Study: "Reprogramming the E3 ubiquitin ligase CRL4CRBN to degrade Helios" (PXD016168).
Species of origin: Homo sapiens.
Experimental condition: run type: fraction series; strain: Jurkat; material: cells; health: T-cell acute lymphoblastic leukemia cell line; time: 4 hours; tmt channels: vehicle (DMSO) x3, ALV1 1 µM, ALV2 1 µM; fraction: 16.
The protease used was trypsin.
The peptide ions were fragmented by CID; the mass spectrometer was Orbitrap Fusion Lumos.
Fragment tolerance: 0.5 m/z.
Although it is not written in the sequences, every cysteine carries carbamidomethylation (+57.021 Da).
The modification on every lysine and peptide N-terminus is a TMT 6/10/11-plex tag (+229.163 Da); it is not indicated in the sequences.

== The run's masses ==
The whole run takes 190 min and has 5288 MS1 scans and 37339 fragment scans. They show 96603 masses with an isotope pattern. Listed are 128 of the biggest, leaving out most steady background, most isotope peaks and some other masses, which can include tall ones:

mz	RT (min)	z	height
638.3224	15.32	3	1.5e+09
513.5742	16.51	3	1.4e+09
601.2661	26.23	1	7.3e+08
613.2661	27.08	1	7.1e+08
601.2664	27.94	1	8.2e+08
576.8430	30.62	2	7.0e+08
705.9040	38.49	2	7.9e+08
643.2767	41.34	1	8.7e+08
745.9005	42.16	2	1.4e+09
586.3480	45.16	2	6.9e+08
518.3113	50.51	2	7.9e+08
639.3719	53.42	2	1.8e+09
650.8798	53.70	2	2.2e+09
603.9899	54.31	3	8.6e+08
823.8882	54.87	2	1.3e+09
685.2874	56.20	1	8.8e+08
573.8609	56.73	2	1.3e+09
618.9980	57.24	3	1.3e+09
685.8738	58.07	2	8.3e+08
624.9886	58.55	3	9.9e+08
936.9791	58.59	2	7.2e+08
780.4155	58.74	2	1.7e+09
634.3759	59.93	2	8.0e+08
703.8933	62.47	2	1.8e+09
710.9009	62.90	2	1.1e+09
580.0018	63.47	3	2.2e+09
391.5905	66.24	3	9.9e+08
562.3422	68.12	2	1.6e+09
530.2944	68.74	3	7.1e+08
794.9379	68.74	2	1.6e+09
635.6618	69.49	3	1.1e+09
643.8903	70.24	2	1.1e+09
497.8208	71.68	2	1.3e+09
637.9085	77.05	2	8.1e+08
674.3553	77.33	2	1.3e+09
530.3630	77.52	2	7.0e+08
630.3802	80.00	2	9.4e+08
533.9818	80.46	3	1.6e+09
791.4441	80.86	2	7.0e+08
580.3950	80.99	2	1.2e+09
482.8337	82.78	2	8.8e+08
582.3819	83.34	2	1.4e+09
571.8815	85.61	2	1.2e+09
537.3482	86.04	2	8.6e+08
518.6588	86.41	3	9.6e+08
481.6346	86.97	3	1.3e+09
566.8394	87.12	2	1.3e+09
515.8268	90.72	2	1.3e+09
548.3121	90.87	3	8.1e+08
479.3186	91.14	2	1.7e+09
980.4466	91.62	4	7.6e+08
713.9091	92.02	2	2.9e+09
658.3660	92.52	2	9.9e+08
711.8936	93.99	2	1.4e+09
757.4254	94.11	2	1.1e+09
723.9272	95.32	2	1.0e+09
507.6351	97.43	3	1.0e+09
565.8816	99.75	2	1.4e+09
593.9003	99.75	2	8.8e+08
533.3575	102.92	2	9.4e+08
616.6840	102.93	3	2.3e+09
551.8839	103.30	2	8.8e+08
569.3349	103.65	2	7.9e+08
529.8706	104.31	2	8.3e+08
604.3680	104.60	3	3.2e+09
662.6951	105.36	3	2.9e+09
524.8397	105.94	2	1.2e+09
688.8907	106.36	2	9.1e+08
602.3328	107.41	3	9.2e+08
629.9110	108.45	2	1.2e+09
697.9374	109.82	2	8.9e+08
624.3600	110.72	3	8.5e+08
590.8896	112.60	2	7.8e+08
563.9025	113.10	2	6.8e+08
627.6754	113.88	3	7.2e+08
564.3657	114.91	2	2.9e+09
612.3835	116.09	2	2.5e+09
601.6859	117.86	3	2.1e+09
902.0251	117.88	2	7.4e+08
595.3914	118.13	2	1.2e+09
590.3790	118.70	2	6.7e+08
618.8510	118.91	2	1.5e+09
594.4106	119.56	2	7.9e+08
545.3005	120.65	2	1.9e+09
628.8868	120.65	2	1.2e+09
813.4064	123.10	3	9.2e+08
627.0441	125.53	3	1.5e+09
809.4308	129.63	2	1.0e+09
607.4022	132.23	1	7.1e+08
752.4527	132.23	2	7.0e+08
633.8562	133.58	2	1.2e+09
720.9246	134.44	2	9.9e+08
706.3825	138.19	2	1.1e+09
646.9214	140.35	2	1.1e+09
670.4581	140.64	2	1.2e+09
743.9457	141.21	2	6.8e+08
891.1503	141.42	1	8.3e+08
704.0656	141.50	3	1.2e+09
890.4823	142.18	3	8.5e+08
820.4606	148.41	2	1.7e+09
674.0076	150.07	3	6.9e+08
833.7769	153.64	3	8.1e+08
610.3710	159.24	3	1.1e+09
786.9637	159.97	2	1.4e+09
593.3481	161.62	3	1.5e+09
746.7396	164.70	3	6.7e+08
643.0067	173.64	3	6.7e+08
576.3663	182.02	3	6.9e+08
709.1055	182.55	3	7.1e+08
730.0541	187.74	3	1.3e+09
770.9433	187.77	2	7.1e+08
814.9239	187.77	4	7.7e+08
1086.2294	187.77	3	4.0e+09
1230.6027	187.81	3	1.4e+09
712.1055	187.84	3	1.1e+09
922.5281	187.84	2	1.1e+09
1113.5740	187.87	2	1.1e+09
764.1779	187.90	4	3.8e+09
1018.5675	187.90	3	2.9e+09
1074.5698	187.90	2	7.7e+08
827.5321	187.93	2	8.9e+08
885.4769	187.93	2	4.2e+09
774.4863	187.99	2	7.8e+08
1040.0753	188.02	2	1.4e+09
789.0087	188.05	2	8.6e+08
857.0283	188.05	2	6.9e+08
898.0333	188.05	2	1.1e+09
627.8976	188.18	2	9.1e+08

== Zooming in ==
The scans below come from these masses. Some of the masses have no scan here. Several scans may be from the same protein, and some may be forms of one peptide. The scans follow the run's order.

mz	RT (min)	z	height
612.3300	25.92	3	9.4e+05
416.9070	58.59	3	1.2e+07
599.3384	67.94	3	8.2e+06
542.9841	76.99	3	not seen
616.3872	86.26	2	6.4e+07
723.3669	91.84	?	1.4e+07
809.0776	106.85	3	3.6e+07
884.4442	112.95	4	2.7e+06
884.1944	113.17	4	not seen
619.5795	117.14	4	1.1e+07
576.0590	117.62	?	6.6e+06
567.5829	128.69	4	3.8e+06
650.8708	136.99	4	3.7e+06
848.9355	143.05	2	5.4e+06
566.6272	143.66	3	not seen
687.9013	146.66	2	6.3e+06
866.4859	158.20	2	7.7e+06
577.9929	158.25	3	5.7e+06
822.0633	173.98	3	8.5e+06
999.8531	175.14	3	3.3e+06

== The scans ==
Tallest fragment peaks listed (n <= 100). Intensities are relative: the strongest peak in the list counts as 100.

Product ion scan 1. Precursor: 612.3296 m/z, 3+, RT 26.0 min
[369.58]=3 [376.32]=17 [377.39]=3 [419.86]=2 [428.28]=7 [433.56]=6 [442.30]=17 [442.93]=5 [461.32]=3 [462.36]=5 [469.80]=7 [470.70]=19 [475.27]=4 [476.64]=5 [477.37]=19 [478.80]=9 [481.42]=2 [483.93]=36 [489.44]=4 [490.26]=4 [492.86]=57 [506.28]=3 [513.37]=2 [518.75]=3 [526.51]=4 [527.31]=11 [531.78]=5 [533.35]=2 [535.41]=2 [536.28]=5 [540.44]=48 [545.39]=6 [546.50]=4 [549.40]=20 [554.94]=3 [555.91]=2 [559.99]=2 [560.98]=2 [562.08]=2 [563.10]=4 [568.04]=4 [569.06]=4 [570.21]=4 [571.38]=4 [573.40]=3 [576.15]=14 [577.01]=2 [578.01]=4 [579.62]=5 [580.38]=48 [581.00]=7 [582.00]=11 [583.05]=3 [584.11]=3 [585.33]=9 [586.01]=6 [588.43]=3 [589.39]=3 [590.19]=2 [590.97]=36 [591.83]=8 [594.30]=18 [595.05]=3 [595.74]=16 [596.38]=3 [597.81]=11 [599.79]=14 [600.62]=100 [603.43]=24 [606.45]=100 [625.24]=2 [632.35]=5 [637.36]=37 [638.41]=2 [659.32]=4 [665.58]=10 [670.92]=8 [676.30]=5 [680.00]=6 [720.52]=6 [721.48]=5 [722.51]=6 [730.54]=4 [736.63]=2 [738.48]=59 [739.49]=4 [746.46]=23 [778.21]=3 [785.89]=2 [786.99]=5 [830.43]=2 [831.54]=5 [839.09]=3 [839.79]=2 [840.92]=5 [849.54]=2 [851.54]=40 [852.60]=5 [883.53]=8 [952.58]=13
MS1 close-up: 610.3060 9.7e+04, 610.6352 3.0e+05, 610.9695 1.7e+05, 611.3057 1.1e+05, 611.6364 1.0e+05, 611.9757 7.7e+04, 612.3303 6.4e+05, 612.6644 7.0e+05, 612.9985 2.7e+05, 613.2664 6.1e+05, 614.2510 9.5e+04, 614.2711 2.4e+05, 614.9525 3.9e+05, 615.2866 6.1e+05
Leading candidate: DSTVNHTLTCTK
Probability: 0.99
Assignments: 376.32 y1; 477.37 y2; 637.36 y3; 738.48 y4; 851.54 y5; 952.58 y6; 533.35 b3; 632.35 b4; 746.46 b5; 883.53 b6; 442.30 b6(2+); 492.86 b7(2+); 549.40 b8(2+); 599.79 b9(2+); 483.93 b7-18(2+); 540.44 b8-18(2+); 590.97 b9-18(2+); 670.92 b10-18(2+); 606.45 precursor-18(3+); 377.39 y1 isotope; 638.41 y3 isotope; 739.49 y4 isotope; 852.60 y5 isotope

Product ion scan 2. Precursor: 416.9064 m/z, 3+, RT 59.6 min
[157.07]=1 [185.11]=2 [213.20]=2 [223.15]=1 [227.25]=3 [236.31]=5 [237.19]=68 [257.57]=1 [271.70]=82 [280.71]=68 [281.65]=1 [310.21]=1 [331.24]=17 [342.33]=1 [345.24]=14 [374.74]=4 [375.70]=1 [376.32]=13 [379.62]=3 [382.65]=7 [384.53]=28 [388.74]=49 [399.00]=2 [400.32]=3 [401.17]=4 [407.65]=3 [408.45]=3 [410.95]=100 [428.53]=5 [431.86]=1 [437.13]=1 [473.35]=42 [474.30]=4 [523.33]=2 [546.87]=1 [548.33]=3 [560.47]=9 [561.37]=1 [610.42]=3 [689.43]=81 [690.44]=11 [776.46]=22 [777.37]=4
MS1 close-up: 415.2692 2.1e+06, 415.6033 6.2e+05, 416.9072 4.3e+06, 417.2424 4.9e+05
Leading candidate: MAQESPK
Probability: 0.99
Assignments: 376.32 y1; 473.35 y2; 237.19 y2(2+); 560.47 y3; 776.46 b5; 388.74 b5(2+); 400.32 y5-18(2+); 280.71 y3(2+) or b3(2+); 345.24 y4(2+) or b4(2+); 689.43 y4 or b4; 410.95 precursor-18(3+); 474.30 y2 isotope; 561.37 y3 isotope; 777.37 b5 isotope

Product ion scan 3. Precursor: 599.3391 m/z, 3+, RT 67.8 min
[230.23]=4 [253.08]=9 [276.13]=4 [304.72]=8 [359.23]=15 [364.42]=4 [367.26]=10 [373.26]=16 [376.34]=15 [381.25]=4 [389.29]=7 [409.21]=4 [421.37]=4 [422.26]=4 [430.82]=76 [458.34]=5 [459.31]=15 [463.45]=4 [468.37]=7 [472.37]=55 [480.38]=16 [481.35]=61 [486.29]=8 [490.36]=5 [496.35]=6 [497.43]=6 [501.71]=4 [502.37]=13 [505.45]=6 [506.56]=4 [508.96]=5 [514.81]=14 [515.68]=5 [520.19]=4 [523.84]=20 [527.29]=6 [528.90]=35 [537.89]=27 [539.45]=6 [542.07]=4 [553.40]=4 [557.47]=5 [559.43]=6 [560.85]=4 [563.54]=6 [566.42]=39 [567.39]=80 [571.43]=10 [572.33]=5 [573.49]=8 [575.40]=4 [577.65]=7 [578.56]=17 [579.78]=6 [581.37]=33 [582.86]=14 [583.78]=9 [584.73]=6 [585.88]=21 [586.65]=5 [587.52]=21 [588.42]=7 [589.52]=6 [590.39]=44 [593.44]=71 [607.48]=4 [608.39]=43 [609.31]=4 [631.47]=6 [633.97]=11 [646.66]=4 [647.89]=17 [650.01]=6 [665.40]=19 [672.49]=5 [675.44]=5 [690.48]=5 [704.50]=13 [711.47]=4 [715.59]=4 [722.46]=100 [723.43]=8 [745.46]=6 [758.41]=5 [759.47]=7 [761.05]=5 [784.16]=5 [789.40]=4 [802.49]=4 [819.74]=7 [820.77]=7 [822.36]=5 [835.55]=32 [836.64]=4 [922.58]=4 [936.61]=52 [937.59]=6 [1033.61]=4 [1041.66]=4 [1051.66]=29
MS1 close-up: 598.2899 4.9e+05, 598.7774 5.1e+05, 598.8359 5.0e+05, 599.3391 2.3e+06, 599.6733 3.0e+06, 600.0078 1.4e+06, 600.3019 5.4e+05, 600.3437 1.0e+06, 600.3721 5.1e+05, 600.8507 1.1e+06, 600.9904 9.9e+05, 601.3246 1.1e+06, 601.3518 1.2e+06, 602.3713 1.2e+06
Leading candidate: HIQHDTIGYLLTR
Probability: 0.99
Assignments: 276.13 y2; 389.29 y3; 502.37 y4; 665.40 y5; 722.46 y6; 835.55 y7; 936.61 y8; 1051.66 y9; 367.26 b1; 480.38 b2; 608.39 b3; 304.72 b3(2+); 745.46 b4; 373.26 b4(2+); 430.82 b5(2+); 481.35 b6(2+); 537.89 b7(2+); 359.23 b7(3+); 566.42 b8(2+); 647.89 b9(2+); 585.88 y10-18(2+); 590.39 b3-18; 472.37 b6-18(2+); 528.90 b7-18(2+); 704.50 b10(2+) or y6-18; 593.44 precursor-18(3+); 609.31 b3 isotope; 723.43 y6 isotope; 836.64 y7 isotope; 937.59 y8 isotope

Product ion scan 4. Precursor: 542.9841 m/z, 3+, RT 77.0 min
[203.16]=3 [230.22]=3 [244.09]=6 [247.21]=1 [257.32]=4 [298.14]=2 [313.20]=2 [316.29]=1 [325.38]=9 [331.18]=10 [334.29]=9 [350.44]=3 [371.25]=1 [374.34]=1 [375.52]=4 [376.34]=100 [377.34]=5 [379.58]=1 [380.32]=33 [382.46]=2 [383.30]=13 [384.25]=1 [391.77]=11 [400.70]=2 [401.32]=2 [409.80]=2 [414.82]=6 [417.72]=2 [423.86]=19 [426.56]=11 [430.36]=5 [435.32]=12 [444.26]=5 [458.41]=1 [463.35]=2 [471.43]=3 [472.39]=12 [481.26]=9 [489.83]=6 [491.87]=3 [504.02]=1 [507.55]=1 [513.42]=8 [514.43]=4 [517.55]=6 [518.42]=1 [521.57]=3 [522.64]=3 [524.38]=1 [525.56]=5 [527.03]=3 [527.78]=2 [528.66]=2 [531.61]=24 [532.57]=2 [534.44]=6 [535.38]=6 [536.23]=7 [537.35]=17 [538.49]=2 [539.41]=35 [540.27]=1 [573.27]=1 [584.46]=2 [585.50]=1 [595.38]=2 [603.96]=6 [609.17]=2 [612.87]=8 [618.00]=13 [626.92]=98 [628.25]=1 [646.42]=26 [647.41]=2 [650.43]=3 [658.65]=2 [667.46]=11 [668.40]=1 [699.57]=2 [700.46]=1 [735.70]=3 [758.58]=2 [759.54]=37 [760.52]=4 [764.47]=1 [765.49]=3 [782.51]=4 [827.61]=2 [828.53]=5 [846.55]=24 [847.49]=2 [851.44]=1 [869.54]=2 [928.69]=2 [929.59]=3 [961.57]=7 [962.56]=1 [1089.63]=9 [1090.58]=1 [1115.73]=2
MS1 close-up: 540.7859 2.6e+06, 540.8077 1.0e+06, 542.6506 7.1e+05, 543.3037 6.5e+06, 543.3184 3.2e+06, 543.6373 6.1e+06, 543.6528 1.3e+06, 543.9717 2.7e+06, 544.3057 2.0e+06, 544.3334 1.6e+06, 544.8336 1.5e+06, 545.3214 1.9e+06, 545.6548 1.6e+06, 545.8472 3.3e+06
Leading candidate: not identified

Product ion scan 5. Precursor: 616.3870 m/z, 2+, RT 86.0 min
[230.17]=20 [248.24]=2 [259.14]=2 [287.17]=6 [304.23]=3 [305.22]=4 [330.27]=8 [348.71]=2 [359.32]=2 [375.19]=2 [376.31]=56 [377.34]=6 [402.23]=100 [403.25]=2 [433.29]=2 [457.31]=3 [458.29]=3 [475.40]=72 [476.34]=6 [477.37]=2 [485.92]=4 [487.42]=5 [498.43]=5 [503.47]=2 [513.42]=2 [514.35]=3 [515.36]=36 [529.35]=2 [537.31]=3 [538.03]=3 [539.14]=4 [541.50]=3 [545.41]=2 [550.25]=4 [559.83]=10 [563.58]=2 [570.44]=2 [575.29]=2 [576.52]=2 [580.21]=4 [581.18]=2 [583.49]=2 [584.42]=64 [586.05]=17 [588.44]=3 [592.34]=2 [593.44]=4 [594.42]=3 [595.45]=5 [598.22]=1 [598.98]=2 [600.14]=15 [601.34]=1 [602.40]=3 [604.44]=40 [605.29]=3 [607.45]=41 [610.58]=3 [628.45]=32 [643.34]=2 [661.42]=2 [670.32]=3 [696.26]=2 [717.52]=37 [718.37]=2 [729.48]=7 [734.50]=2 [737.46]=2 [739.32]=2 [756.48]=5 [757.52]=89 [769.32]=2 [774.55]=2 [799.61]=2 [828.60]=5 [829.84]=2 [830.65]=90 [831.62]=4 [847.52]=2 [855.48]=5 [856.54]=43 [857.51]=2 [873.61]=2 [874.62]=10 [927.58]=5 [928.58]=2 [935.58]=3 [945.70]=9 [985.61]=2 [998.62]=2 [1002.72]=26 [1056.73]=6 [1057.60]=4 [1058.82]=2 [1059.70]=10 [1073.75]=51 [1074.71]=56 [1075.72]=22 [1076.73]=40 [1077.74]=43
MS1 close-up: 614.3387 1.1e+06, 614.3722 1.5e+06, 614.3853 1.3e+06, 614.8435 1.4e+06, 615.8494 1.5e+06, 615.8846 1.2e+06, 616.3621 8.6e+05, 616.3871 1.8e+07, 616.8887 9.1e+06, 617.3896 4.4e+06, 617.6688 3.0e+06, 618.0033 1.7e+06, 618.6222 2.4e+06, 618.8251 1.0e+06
Leading candidate: GDLLEVK
Probability: 0.99
Assignments: 376.31 y1; 475.40 y2; 604.44 y3; 717.52 y4; 830.65 y5; 945.70 y6; 287.17 b1; 402.23 b2; 515.36 b3; 628.45 b4; 757.52 b5; 856.54 b6; 927.58 y6-18; 487.42 a3; 729.48 a5; 828.60 a6; 607.45 precursor-18(2+); 377.34 y1 isotope; 403.25 b2 isotope; 476.34 y2 isotope; 605.29 y3 isotope; 718.37 y4 isotope; 831.62 y5 isotope; 857.51 b6 isotope

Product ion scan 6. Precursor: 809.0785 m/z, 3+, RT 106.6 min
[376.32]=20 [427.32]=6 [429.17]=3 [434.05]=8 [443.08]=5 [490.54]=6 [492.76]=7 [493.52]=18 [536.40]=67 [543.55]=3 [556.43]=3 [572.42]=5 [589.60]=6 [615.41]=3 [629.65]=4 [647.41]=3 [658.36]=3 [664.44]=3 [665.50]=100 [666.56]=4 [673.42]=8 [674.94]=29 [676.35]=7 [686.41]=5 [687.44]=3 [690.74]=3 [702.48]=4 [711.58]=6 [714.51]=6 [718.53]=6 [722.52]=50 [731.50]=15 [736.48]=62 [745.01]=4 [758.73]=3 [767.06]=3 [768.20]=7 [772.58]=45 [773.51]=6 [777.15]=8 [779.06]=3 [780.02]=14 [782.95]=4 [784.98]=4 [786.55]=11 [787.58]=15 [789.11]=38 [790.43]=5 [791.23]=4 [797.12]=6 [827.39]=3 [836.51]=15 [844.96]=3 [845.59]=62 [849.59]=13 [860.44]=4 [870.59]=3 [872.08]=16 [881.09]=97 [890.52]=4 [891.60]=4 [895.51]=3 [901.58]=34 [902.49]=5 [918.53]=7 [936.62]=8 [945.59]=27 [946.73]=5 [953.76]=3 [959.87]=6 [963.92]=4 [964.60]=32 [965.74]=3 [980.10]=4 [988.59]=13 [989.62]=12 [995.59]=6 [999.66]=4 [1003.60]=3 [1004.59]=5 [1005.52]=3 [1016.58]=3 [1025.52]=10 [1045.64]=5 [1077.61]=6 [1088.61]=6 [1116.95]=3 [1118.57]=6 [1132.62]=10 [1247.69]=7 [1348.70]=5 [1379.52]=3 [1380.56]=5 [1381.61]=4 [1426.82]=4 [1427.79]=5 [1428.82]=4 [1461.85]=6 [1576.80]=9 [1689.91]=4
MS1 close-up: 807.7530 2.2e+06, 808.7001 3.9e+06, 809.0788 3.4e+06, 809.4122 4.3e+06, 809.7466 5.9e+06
Leading candidate: VNETVESGSDTLDLAECK
Probability: 0.99
Assignments: 376.32 y1; 536.40 y2; 665.50 y3; 736.48 y4; 849.59 y5; 964.60 y6; 1077.61 y7; 572.42 b3; 673.42 b4; 772.58 b5; 901.58 b6; 988.59 b7; 1045.64 b8; 1132.62 b9; 1247.69 b10; 1348.70 b11; 674.94 b11(2+); 1461.85 b12; 731.50 b12(2+); 1576.80 b13; 789.11 b13(2+); 1689.91 b14; 845.59 b14(2+); 881.09 b15(2+); 945.59 b16(2+); 1025.52 b17(2+); 718.53 y4-18; 722.52 b12-18(2+); 780.02 b13-18(2+); 836.51 b14-18(2+); 872.08 b15-18(2+); 666.56 y3 isotope; 773.51 b5 isotope; 902.49 b6 isotope; 965.74 y6 isotope

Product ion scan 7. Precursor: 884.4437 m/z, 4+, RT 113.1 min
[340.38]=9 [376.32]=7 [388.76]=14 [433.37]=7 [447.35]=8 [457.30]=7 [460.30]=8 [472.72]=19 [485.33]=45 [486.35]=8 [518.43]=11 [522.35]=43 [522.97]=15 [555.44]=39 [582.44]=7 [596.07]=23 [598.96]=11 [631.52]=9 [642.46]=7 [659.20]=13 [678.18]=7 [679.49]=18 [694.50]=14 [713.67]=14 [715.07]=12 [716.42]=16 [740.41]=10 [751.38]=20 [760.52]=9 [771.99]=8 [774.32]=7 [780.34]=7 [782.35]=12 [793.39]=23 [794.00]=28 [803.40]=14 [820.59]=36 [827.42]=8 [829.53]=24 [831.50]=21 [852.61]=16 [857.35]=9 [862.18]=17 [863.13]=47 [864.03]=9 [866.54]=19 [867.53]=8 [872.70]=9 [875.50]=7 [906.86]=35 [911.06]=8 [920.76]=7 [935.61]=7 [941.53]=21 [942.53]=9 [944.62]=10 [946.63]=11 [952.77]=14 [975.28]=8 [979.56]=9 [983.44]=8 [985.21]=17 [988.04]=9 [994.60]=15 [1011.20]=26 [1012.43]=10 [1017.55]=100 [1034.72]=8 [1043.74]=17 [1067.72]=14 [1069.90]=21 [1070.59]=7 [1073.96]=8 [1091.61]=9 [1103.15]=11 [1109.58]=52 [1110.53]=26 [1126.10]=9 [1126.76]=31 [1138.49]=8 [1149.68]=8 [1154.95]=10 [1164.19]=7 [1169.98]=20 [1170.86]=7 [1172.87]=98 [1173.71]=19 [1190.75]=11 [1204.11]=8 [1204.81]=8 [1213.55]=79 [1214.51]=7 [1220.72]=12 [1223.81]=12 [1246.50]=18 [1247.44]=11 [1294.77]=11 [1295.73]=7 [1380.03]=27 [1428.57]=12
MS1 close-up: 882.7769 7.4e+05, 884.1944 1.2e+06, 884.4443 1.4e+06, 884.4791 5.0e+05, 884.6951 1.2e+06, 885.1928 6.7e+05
Leading candidate: SPAPPPPAVFPAARPEPGDGLSSPAGGSYETGDR at M+1
Probability: 0.99
Assignments: 740.41 y6; 827.42 y7; 941.53 y9; 1109.58 y11; 555.44 y11(2+); 598.96 y12(2+); 642.46 y13(2+); 862.18 y18(2+); 1172.87 y24(2+); 782.35 y24(3+); 1246.50 y25(2+); 1380.03 y28(2+); 1428.57 y29(2+); 952.77 y29(3+); 985.21 y30(3+); 1017.55 y31(3+); 485.33 b3; 582.44 b4; 679.49 b5; 944.62 b8; 1043.74 b9; 522.35 b9(2+); 1190.75 b10; 906.86 b16(2+); 1069.90 b20(2+); 1126.10 b21(2+); 1169.98 b22(2+); 1213.55 b23(2+); 1091.61 y11-18; 457.30 a3; 486.35 b3 isotope; 942.53 y9 isotope; 1110.53 y11 isotope

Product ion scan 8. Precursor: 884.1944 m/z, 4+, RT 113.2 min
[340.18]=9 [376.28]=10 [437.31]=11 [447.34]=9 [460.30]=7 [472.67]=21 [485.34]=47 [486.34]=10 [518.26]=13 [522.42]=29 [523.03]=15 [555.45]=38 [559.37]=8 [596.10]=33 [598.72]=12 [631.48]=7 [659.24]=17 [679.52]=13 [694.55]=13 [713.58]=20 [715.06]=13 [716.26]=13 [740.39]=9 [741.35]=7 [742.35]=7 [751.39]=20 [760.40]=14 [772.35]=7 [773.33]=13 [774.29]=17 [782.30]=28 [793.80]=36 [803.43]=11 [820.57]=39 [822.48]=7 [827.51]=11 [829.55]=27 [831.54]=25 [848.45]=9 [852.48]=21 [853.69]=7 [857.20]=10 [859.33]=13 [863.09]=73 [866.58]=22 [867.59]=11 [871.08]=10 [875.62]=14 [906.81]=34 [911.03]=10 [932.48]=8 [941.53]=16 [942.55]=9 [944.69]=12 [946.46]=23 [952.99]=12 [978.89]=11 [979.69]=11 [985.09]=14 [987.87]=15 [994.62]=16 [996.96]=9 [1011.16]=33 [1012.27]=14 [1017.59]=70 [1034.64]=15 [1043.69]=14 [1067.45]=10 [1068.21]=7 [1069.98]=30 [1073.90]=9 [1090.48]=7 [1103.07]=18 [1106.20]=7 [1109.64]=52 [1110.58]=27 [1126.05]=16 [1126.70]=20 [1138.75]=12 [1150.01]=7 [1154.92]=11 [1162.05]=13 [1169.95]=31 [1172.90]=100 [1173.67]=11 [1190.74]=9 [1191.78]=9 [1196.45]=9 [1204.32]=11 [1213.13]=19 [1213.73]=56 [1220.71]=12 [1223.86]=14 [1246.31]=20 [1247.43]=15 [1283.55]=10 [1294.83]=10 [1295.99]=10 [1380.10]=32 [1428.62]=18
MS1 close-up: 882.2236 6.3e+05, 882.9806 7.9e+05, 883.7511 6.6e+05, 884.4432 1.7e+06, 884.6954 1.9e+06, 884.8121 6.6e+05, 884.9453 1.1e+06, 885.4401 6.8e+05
Leading candidate: SPAPPPPAVFPAARPEPGDGLSSPAGGSYETGDR
Probability: 0.99
Assignments: 740.39 y6; 827.51 y7; 941.53 y9; 1109.64 y11; 555.45 y11(2+); 1196.45 y12; 1283.55 y13; 1172.90 y24(2+); 1246.31 y25(2+); 1380.10 y28(2+); 1017.59 y31(3+); 485.34 b3; 679.52 b5; 944.69 b8; 1043.69 b9; 1190.74 b10; 793.80 b14(2+); 906.81 b16(2+); 1069.98 b20(2+); 1126.05 b21(2+); 1169.95 b22(2+); 1213.13 b23(2+); 486.34 b3 isotope; 942.55 y9 isotope; 1110.58 y11 isotope

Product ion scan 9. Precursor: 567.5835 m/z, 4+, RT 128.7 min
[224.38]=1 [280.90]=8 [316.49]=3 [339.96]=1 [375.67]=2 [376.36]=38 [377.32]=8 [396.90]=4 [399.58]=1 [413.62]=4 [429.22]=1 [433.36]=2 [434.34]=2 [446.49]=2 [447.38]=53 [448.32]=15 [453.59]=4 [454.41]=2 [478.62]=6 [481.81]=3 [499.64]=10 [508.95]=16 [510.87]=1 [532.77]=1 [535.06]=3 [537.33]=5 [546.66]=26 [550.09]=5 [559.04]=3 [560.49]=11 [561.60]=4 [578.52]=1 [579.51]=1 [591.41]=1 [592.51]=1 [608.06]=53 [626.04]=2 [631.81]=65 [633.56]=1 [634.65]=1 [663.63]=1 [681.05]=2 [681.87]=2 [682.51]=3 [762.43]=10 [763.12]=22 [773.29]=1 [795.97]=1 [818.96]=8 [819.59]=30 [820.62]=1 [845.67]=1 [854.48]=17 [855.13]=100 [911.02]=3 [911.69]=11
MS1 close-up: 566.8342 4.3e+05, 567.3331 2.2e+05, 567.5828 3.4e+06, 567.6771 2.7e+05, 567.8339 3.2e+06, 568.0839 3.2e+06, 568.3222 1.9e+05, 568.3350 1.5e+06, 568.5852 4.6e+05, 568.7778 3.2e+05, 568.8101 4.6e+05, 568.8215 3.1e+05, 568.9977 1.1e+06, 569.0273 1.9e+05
Leading candidate: HLVVNIGTHCYLALAK
Probability: 0.99
Assignments: 376.36 y1; 447.38 y2; 560.49 y3; 280.90 y3(2+); 316.49 y4(2+); 681.87 y10(2+); 453.59 b6(2+); 481.81 b7(2+); 762.43 b11(2+); 508.95 b11(3+); 818.96 b12(2+); 546.66 b12(3+); 854.48 b13(2+); 911.02 b14(2+); 608.06 b14(3+); 631.81 b15(3+) or y4; 377.32 y1 isotope; 448.32 y2 isotope; 561.60 y3 isotope

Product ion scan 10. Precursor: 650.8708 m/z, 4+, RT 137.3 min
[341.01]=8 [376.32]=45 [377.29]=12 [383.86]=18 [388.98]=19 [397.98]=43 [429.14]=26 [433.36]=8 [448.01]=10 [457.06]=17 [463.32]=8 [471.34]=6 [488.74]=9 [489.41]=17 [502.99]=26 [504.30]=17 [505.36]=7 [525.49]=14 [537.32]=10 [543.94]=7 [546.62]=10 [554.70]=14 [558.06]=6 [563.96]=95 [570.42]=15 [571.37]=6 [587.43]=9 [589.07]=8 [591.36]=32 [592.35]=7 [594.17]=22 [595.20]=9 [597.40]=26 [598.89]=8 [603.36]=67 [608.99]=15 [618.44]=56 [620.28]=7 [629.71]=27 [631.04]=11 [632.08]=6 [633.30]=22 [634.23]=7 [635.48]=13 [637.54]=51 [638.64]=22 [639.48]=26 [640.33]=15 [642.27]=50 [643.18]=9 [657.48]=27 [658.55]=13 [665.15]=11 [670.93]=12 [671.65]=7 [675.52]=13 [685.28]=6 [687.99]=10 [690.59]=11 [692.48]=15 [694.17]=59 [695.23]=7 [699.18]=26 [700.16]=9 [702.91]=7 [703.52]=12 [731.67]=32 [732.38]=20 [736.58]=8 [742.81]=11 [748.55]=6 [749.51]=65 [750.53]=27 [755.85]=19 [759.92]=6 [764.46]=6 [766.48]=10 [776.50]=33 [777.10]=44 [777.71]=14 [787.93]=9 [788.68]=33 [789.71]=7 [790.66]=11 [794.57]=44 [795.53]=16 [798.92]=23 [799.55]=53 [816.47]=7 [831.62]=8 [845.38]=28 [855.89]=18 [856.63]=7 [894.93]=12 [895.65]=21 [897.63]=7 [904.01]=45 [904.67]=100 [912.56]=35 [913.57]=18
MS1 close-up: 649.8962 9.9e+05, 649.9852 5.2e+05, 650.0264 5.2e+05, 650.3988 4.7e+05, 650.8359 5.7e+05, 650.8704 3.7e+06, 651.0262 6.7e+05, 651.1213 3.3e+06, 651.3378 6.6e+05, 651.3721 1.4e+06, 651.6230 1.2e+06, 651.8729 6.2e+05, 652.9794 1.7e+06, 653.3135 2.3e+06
Leading candidate: AIGVSHPLSISIFHYGTSQK
Probability: 0.99
Assignments: 376.32 y1; 591.36 y3; 692.48 y4; 749.51 y5; 912.56 y6; 598.89 y8(2+); 699.18 y10(2+); 798.92 y12(2+); 904.01 y14(2+); 471.34 b3; 570.42 b4; 657.48 b5; 794.57 b6; 397.98 b6(2+); 502.99 b8(2+); 546.62 b9(2+); 702.91 b12(2+); 563.96 b14(3+); 639.48 b5-18; 603.36 y14(3+) or b10(2+); 776.50 b13(2+) or b6-18; 377.29 y1 isotope; 571.37 b4 isotope; 592.35 y3 isotope; 658.55 b5 isotope; 750.53 y5 isotope; 795.53 b6 isotope; 913.57 y6 isotope

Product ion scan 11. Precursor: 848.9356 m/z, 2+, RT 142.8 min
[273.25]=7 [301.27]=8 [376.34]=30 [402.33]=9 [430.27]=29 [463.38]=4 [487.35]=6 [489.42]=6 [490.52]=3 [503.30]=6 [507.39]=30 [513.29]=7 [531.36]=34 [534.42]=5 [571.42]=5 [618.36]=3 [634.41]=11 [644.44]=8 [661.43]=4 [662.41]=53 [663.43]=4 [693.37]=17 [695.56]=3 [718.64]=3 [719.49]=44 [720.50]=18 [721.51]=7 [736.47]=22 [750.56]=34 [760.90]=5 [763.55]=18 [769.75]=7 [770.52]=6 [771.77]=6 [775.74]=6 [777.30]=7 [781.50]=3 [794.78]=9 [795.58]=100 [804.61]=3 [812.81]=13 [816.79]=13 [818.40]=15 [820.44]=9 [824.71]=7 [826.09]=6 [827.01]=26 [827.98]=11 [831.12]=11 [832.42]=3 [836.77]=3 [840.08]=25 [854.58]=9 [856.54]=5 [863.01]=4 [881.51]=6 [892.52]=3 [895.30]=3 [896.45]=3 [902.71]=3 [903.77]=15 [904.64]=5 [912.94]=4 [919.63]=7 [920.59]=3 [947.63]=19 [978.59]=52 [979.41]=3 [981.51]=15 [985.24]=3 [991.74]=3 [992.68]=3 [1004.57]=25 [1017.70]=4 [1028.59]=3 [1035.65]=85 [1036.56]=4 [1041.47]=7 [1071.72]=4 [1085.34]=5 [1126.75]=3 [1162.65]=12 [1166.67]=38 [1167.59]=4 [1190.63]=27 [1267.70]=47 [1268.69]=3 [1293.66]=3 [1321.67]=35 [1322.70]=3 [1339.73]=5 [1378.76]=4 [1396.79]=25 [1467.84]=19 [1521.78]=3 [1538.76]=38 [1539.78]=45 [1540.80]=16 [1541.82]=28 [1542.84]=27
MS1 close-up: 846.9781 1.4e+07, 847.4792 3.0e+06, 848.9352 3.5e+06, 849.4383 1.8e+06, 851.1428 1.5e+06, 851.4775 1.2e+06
Leading candidate: AETMGPMGWMK
Probability: 0.99
Assignments: 376.34 y1; 507.39 y2; 693.37 y3; 750.56 y4; 881.51 y5; 978.59 y6; 1035.65 y7; 1166.67 y8; 1267.70 y9; 1396.79 y10; 301.27 b1; 430.27 b2; 531.36 b3; 662.41 b4; 719.49 b5; 947.63 b7; 1004.57 b8; 1190.63 b9; 1321.67 b10; 489.42 y2-18; 1378.76 y10-18; 513.29 b3-18; 644.44 b4-18; 273.25 a1; 402.33 a2; 503.30 a3; 1162.65 a9; 1293.66 a10; 634.41 a4 or y9(2+); 840.08 precursor-18(2+); 663.43 b4 isotope; 720.50 b5 isotope; 979.41 y6 isotope; 1036.56 y7 isotope; 1167.59 y8 isotope; 1268.69 y9 isotope; 1322.70 b10 isotope

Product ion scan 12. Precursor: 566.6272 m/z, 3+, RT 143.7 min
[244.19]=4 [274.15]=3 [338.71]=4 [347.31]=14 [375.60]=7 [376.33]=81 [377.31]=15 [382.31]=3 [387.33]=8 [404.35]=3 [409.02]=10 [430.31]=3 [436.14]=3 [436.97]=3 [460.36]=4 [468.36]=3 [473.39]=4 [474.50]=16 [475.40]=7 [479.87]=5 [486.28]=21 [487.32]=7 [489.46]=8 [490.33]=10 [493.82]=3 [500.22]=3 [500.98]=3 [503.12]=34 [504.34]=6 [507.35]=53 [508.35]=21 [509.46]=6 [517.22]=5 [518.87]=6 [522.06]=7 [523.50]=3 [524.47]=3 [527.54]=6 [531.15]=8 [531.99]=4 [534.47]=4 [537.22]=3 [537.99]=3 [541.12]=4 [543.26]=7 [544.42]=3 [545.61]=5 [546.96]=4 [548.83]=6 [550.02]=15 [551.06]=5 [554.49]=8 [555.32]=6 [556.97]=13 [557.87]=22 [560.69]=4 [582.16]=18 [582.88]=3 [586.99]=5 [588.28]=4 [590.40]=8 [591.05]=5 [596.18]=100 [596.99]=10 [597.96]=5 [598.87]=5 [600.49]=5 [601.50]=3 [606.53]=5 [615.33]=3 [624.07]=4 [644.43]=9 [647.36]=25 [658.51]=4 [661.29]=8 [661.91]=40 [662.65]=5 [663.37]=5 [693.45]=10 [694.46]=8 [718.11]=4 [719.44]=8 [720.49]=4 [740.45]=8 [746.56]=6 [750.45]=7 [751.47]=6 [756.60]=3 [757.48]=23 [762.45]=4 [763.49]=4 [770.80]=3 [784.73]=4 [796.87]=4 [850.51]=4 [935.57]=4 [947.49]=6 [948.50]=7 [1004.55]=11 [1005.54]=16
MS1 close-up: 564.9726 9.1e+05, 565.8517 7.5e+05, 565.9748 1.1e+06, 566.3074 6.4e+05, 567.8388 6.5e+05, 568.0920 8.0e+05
Leading candidate: AETMGPMGWMK at M+1
Probability: 0.99
Assignments: 376.33 y1; 507.35 y2; 693.45 y3; 347.31 y3(2+); 750.45 y4; 430.31 b2; 719.44 b5; 409.02 b6(2+); 947.49 b7; 474.50 b7(2+); 1004.55 b8; 503.12 b8(2+); 596.18 b9(2+); 644.43 b4-18; 377.31 y1 isotope; 508.35 y2 isotope; 720.49 b5 isotope

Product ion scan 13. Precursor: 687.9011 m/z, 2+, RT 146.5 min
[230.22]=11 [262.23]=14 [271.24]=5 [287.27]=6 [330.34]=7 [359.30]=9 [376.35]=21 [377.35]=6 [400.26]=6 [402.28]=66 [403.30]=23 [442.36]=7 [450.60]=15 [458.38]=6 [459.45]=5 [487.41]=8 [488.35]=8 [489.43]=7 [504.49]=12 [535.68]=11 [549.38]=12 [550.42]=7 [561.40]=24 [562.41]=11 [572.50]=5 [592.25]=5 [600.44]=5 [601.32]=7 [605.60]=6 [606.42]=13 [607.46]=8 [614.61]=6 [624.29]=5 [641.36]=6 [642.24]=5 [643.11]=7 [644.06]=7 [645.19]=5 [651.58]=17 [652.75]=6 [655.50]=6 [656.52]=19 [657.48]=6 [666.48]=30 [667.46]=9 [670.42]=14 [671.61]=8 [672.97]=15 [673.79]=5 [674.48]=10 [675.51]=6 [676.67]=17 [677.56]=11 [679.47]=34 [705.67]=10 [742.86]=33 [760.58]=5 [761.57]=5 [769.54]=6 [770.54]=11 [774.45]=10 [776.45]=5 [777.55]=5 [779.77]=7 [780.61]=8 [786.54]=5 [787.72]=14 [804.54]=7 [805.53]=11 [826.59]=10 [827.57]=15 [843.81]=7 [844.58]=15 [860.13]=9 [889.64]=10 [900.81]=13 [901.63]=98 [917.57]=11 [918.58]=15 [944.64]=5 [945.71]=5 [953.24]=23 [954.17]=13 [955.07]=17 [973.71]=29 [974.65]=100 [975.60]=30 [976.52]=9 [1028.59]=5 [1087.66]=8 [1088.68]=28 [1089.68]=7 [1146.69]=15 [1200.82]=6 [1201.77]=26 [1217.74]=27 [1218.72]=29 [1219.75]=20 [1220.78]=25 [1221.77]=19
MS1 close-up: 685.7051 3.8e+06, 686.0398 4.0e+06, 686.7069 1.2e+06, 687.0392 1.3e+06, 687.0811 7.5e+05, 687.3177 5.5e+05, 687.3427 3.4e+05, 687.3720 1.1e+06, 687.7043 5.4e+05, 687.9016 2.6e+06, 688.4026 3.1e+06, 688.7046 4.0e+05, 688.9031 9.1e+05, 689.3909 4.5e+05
Leading candidate: GDFGPTLGLLR
Probability: 0.99
Assignments: 458.38 y4; 769.54 y7; 826.59 y8; 973.71 y9; 487.41 y9(2+); 1088.68 y10; 287.27 b1; 402.28 b2; 549.38 b3; 606.42 b4; 804.54 b6; 917.57 b7; 974.65 b8; 1087.66 b9; 1200.82 b10; 271.24 y2-17; 655.50 y6-17; 786.54 b6-18; 776.45 a6; 403.30 b2 isotope; 975.60 b8 isotope; 1089.68 y10 isotope

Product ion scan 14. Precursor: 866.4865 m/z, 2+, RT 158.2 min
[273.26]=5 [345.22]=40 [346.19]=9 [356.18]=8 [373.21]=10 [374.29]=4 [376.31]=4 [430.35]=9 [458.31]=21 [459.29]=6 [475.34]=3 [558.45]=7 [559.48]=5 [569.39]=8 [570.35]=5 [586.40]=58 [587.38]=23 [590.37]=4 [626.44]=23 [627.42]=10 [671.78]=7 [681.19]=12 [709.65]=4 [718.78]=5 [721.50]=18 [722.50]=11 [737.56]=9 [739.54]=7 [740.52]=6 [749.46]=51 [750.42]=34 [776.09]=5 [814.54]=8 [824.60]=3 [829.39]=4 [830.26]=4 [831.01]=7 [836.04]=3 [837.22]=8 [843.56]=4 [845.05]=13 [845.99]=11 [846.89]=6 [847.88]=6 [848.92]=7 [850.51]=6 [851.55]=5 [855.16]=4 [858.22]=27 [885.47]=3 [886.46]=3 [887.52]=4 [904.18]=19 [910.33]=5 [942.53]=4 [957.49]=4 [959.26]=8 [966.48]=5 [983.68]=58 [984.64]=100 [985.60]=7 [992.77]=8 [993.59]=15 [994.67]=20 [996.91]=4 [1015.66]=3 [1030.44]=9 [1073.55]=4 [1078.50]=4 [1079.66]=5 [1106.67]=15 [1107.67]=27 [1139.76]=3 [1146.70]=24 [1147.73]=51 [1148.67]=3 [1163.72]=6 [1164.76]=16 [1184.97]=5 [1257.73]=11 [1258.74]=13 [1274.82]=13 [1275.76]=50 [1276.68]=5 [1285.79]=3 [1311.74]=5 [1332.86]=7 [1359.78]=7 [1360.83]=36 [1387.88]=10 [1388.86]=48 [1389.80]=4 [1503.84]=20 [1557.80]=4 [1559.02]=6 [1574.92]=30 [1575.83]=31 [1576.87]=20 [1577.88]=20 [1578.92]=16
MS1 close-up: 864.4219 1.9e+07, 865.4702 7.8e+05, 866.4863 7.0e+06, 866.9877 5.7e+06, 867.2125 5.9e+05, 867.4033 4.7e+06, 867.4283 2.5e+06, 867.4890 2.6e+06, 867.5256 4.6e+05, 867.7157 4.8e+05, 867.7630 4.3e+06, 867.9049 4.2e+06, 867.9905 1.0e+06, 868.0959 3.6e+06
Leading candidate: DIQYPFLGPVPTR
Probability: 0.99
Assignments: 373.21 y3; 626.44 y6; 739.54 y7; 983.68 y9; 1146.70 y10; 1274.82 y11; 1387.88 y12; 345.22 b1; 458.31 b2; 586.40 b3; 749.46 b4; 993.59 b6; 1106.67 b7; 1163.72 b8; 1359.78 b10; 1557.80 b12; 356.18 y3-17; 1257.73 y11-17; 829.39 b5-17; 430.35 a2; 558.45 a3; 721.50 a4 or y7-18; 374.29 y3 isotope; 459.29 b2 isotope; 587.38 b3 isotope; 627.42 y6 isotope

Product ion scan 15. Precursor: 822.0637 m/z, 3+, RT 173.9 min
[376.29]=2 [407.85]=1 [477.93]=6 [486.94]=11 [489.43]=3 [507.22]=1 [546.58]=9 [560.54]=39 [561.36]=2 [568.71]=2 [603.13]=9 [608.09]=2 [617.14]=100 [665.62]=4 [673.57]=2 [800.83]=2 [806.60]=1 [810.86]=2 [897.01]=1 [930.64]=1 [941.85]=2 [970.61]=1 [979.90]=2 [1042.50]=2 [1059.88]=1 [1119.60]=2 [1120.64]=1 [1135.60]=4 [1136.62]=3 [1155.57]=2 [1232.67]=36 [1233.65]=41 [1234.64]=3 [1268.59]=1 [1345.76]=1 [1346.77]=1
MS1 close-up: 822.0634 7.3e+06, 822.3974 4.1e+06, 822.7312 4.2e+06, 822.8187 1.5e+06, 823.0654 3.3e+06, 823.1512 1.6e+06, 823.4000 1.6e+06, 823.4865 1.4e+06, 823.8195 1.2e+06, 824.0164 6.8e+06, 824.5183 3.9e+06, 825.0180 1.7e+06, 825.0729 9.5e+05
Leading candidate: WHTCSAFLPPGDFLVCGDR
Probability: 0.90
Assignments: 1135.60 y10; 1345.76 y12; 673.57 y12(2+); 486.94 b6(2+); 560.54 b7(2+); 665.62 b9(2+); 489.43 y4-18; 617.14 y11(2+) or b8(2+); 1232.67 y11 or b8

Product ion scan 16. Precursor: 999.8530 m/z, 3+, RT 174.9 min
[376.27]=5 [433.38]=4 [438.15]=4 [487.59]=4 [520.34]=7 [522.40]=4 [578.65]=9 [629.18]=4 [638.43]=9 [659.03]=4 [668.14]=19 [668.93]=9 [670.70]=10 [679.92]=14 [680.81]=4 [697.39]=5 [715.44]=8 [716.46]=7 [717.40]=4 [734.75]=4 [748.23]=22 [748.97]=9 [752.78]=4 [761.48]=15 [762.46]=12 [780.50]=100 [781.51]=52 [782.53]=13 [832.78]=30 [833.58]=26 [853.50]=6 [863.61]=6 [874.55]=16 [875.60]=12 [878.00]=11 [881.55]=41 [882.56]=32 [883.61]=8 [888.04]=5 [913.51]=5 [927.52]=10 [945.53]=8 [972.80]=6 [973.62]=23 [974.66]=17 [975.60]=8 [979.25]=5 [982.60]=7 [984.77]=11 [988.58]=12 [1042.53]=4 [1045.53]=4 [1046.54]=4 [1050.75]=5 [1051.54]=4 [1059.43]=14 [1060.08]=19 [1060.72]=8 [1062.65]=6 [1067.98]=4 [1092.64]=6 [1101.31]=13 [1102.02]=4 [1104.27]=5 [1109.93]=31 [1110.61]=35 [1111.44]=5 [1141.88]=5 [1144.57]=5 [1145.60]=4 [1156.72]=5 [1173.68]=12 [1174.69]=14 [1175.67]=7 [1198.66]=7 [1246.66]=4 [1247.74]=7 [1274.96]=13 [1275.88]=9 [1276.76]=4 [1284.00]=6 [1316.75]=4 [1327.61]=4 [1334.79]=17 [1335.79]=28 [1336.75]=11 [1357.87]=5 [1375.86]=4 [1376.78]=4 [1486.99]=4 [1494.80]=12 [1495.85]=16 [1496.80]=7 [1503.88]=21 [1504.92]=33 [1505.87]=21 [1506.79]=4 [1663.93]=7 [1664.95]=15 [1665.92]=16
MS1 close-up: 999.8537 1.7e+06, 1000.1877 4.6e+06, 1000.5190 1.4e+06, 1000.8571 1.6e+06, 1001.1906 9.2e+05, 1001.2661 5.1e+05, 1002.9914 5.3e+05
Leading candidate: GGCASVIVSLTTQCPQDLTPYSGK
Probability: 0.99
Assignments: 376.27 y1; 433.38 y2; 520.34 y3; 780.50 y5; 881.55 y6; 1334.79 y10; 668.14 y10(2+); 1494.80 y11; 748.23 y11(2+); 1062.65 y17(2+); 1247.74 y21(2+); 761.48 b6; 874.55 b7; 973.62 b8; 1060.72 b9; 1173.68 b10; 1375.86 b12; 1503.88 b13; 1663.93 b14; 832.78 b14(2+); 1059.43 b18(2+); 1109.93 b19(2+); 863.61 y6-18; 1092.64 y8-17; 1316.75 y10-18; 853.50 y13-18(2+); 1042.53 b9-18; 781.51 y5 isotope; 974.66 b8 isotope; 1376.78 b12 isotope

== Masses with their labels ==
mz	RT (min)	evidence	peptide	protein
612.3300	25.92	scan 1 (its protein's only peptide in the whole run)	DSTVNHTLTCTK	LGALS8 (rests on one peptide)
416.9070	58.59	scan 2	MAQESPK	ARFIP1
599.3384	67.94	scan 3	HIQHDTIGYLLTR	NAA25
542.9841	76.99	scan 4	unlabelled	-
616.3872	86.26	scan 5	GDLLEVK	NAA25
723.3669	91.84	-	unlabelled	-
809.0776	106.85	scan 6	VNETVESGSDTLDLAECK	LRRC20
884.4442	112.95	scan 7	SPAPPPPAVFPAARPEPGDGLSSPAGGSYETGDR at M+1	MEF2D
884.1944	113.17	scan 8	SPAPPPPAVFPAARPEPGDGLSSPAGGSYETGDR	MEF2D
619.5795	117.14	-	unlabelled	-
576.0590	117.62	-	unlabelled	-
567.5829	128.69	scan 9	HLVVNIGTHCYLALAK	CWF19L1
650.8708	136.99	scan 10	AIGVSHPLSISIFHYGTSQK	MAT2A
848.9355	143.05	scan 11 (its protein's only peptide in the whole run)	AETMGPMGWMK	POLR1D (rests on one peptide)
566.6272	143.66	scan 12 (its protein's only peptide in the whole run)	AETMGPMGWMK at M+1	POLR1D (rests on one peptide)
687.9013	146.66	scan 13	GDFGPTLGLLR	MEF2D
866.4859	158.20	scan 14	DIQYPFLGPVPTR	NAA25
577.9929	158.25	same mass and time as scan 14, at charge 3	DIQYPFLGPVPTR	NAA25
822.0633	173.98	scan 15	WHTCSAFLPPGDFLVCGDR	WDR6
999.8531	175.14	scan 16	GGCASVIVSLTTQCPQDLTPYSGK	ECPAS

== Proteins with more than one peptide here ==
- Scans 3, 5 and 14: 3 peptides of N-alpha-acetyltransferase 25, NatB auxiliary subunit (NAA25, Q14CX7). These scans cover residues 536-548, 748-760 and 821-827 of its 972 residues.
- Scans 7, 8 and 13: 2 peptides of Myocyte-specific enhancer factor 2D (MEF2D, Q14814). These scans cover residues 450-483 and 488-498 of its 521 residues.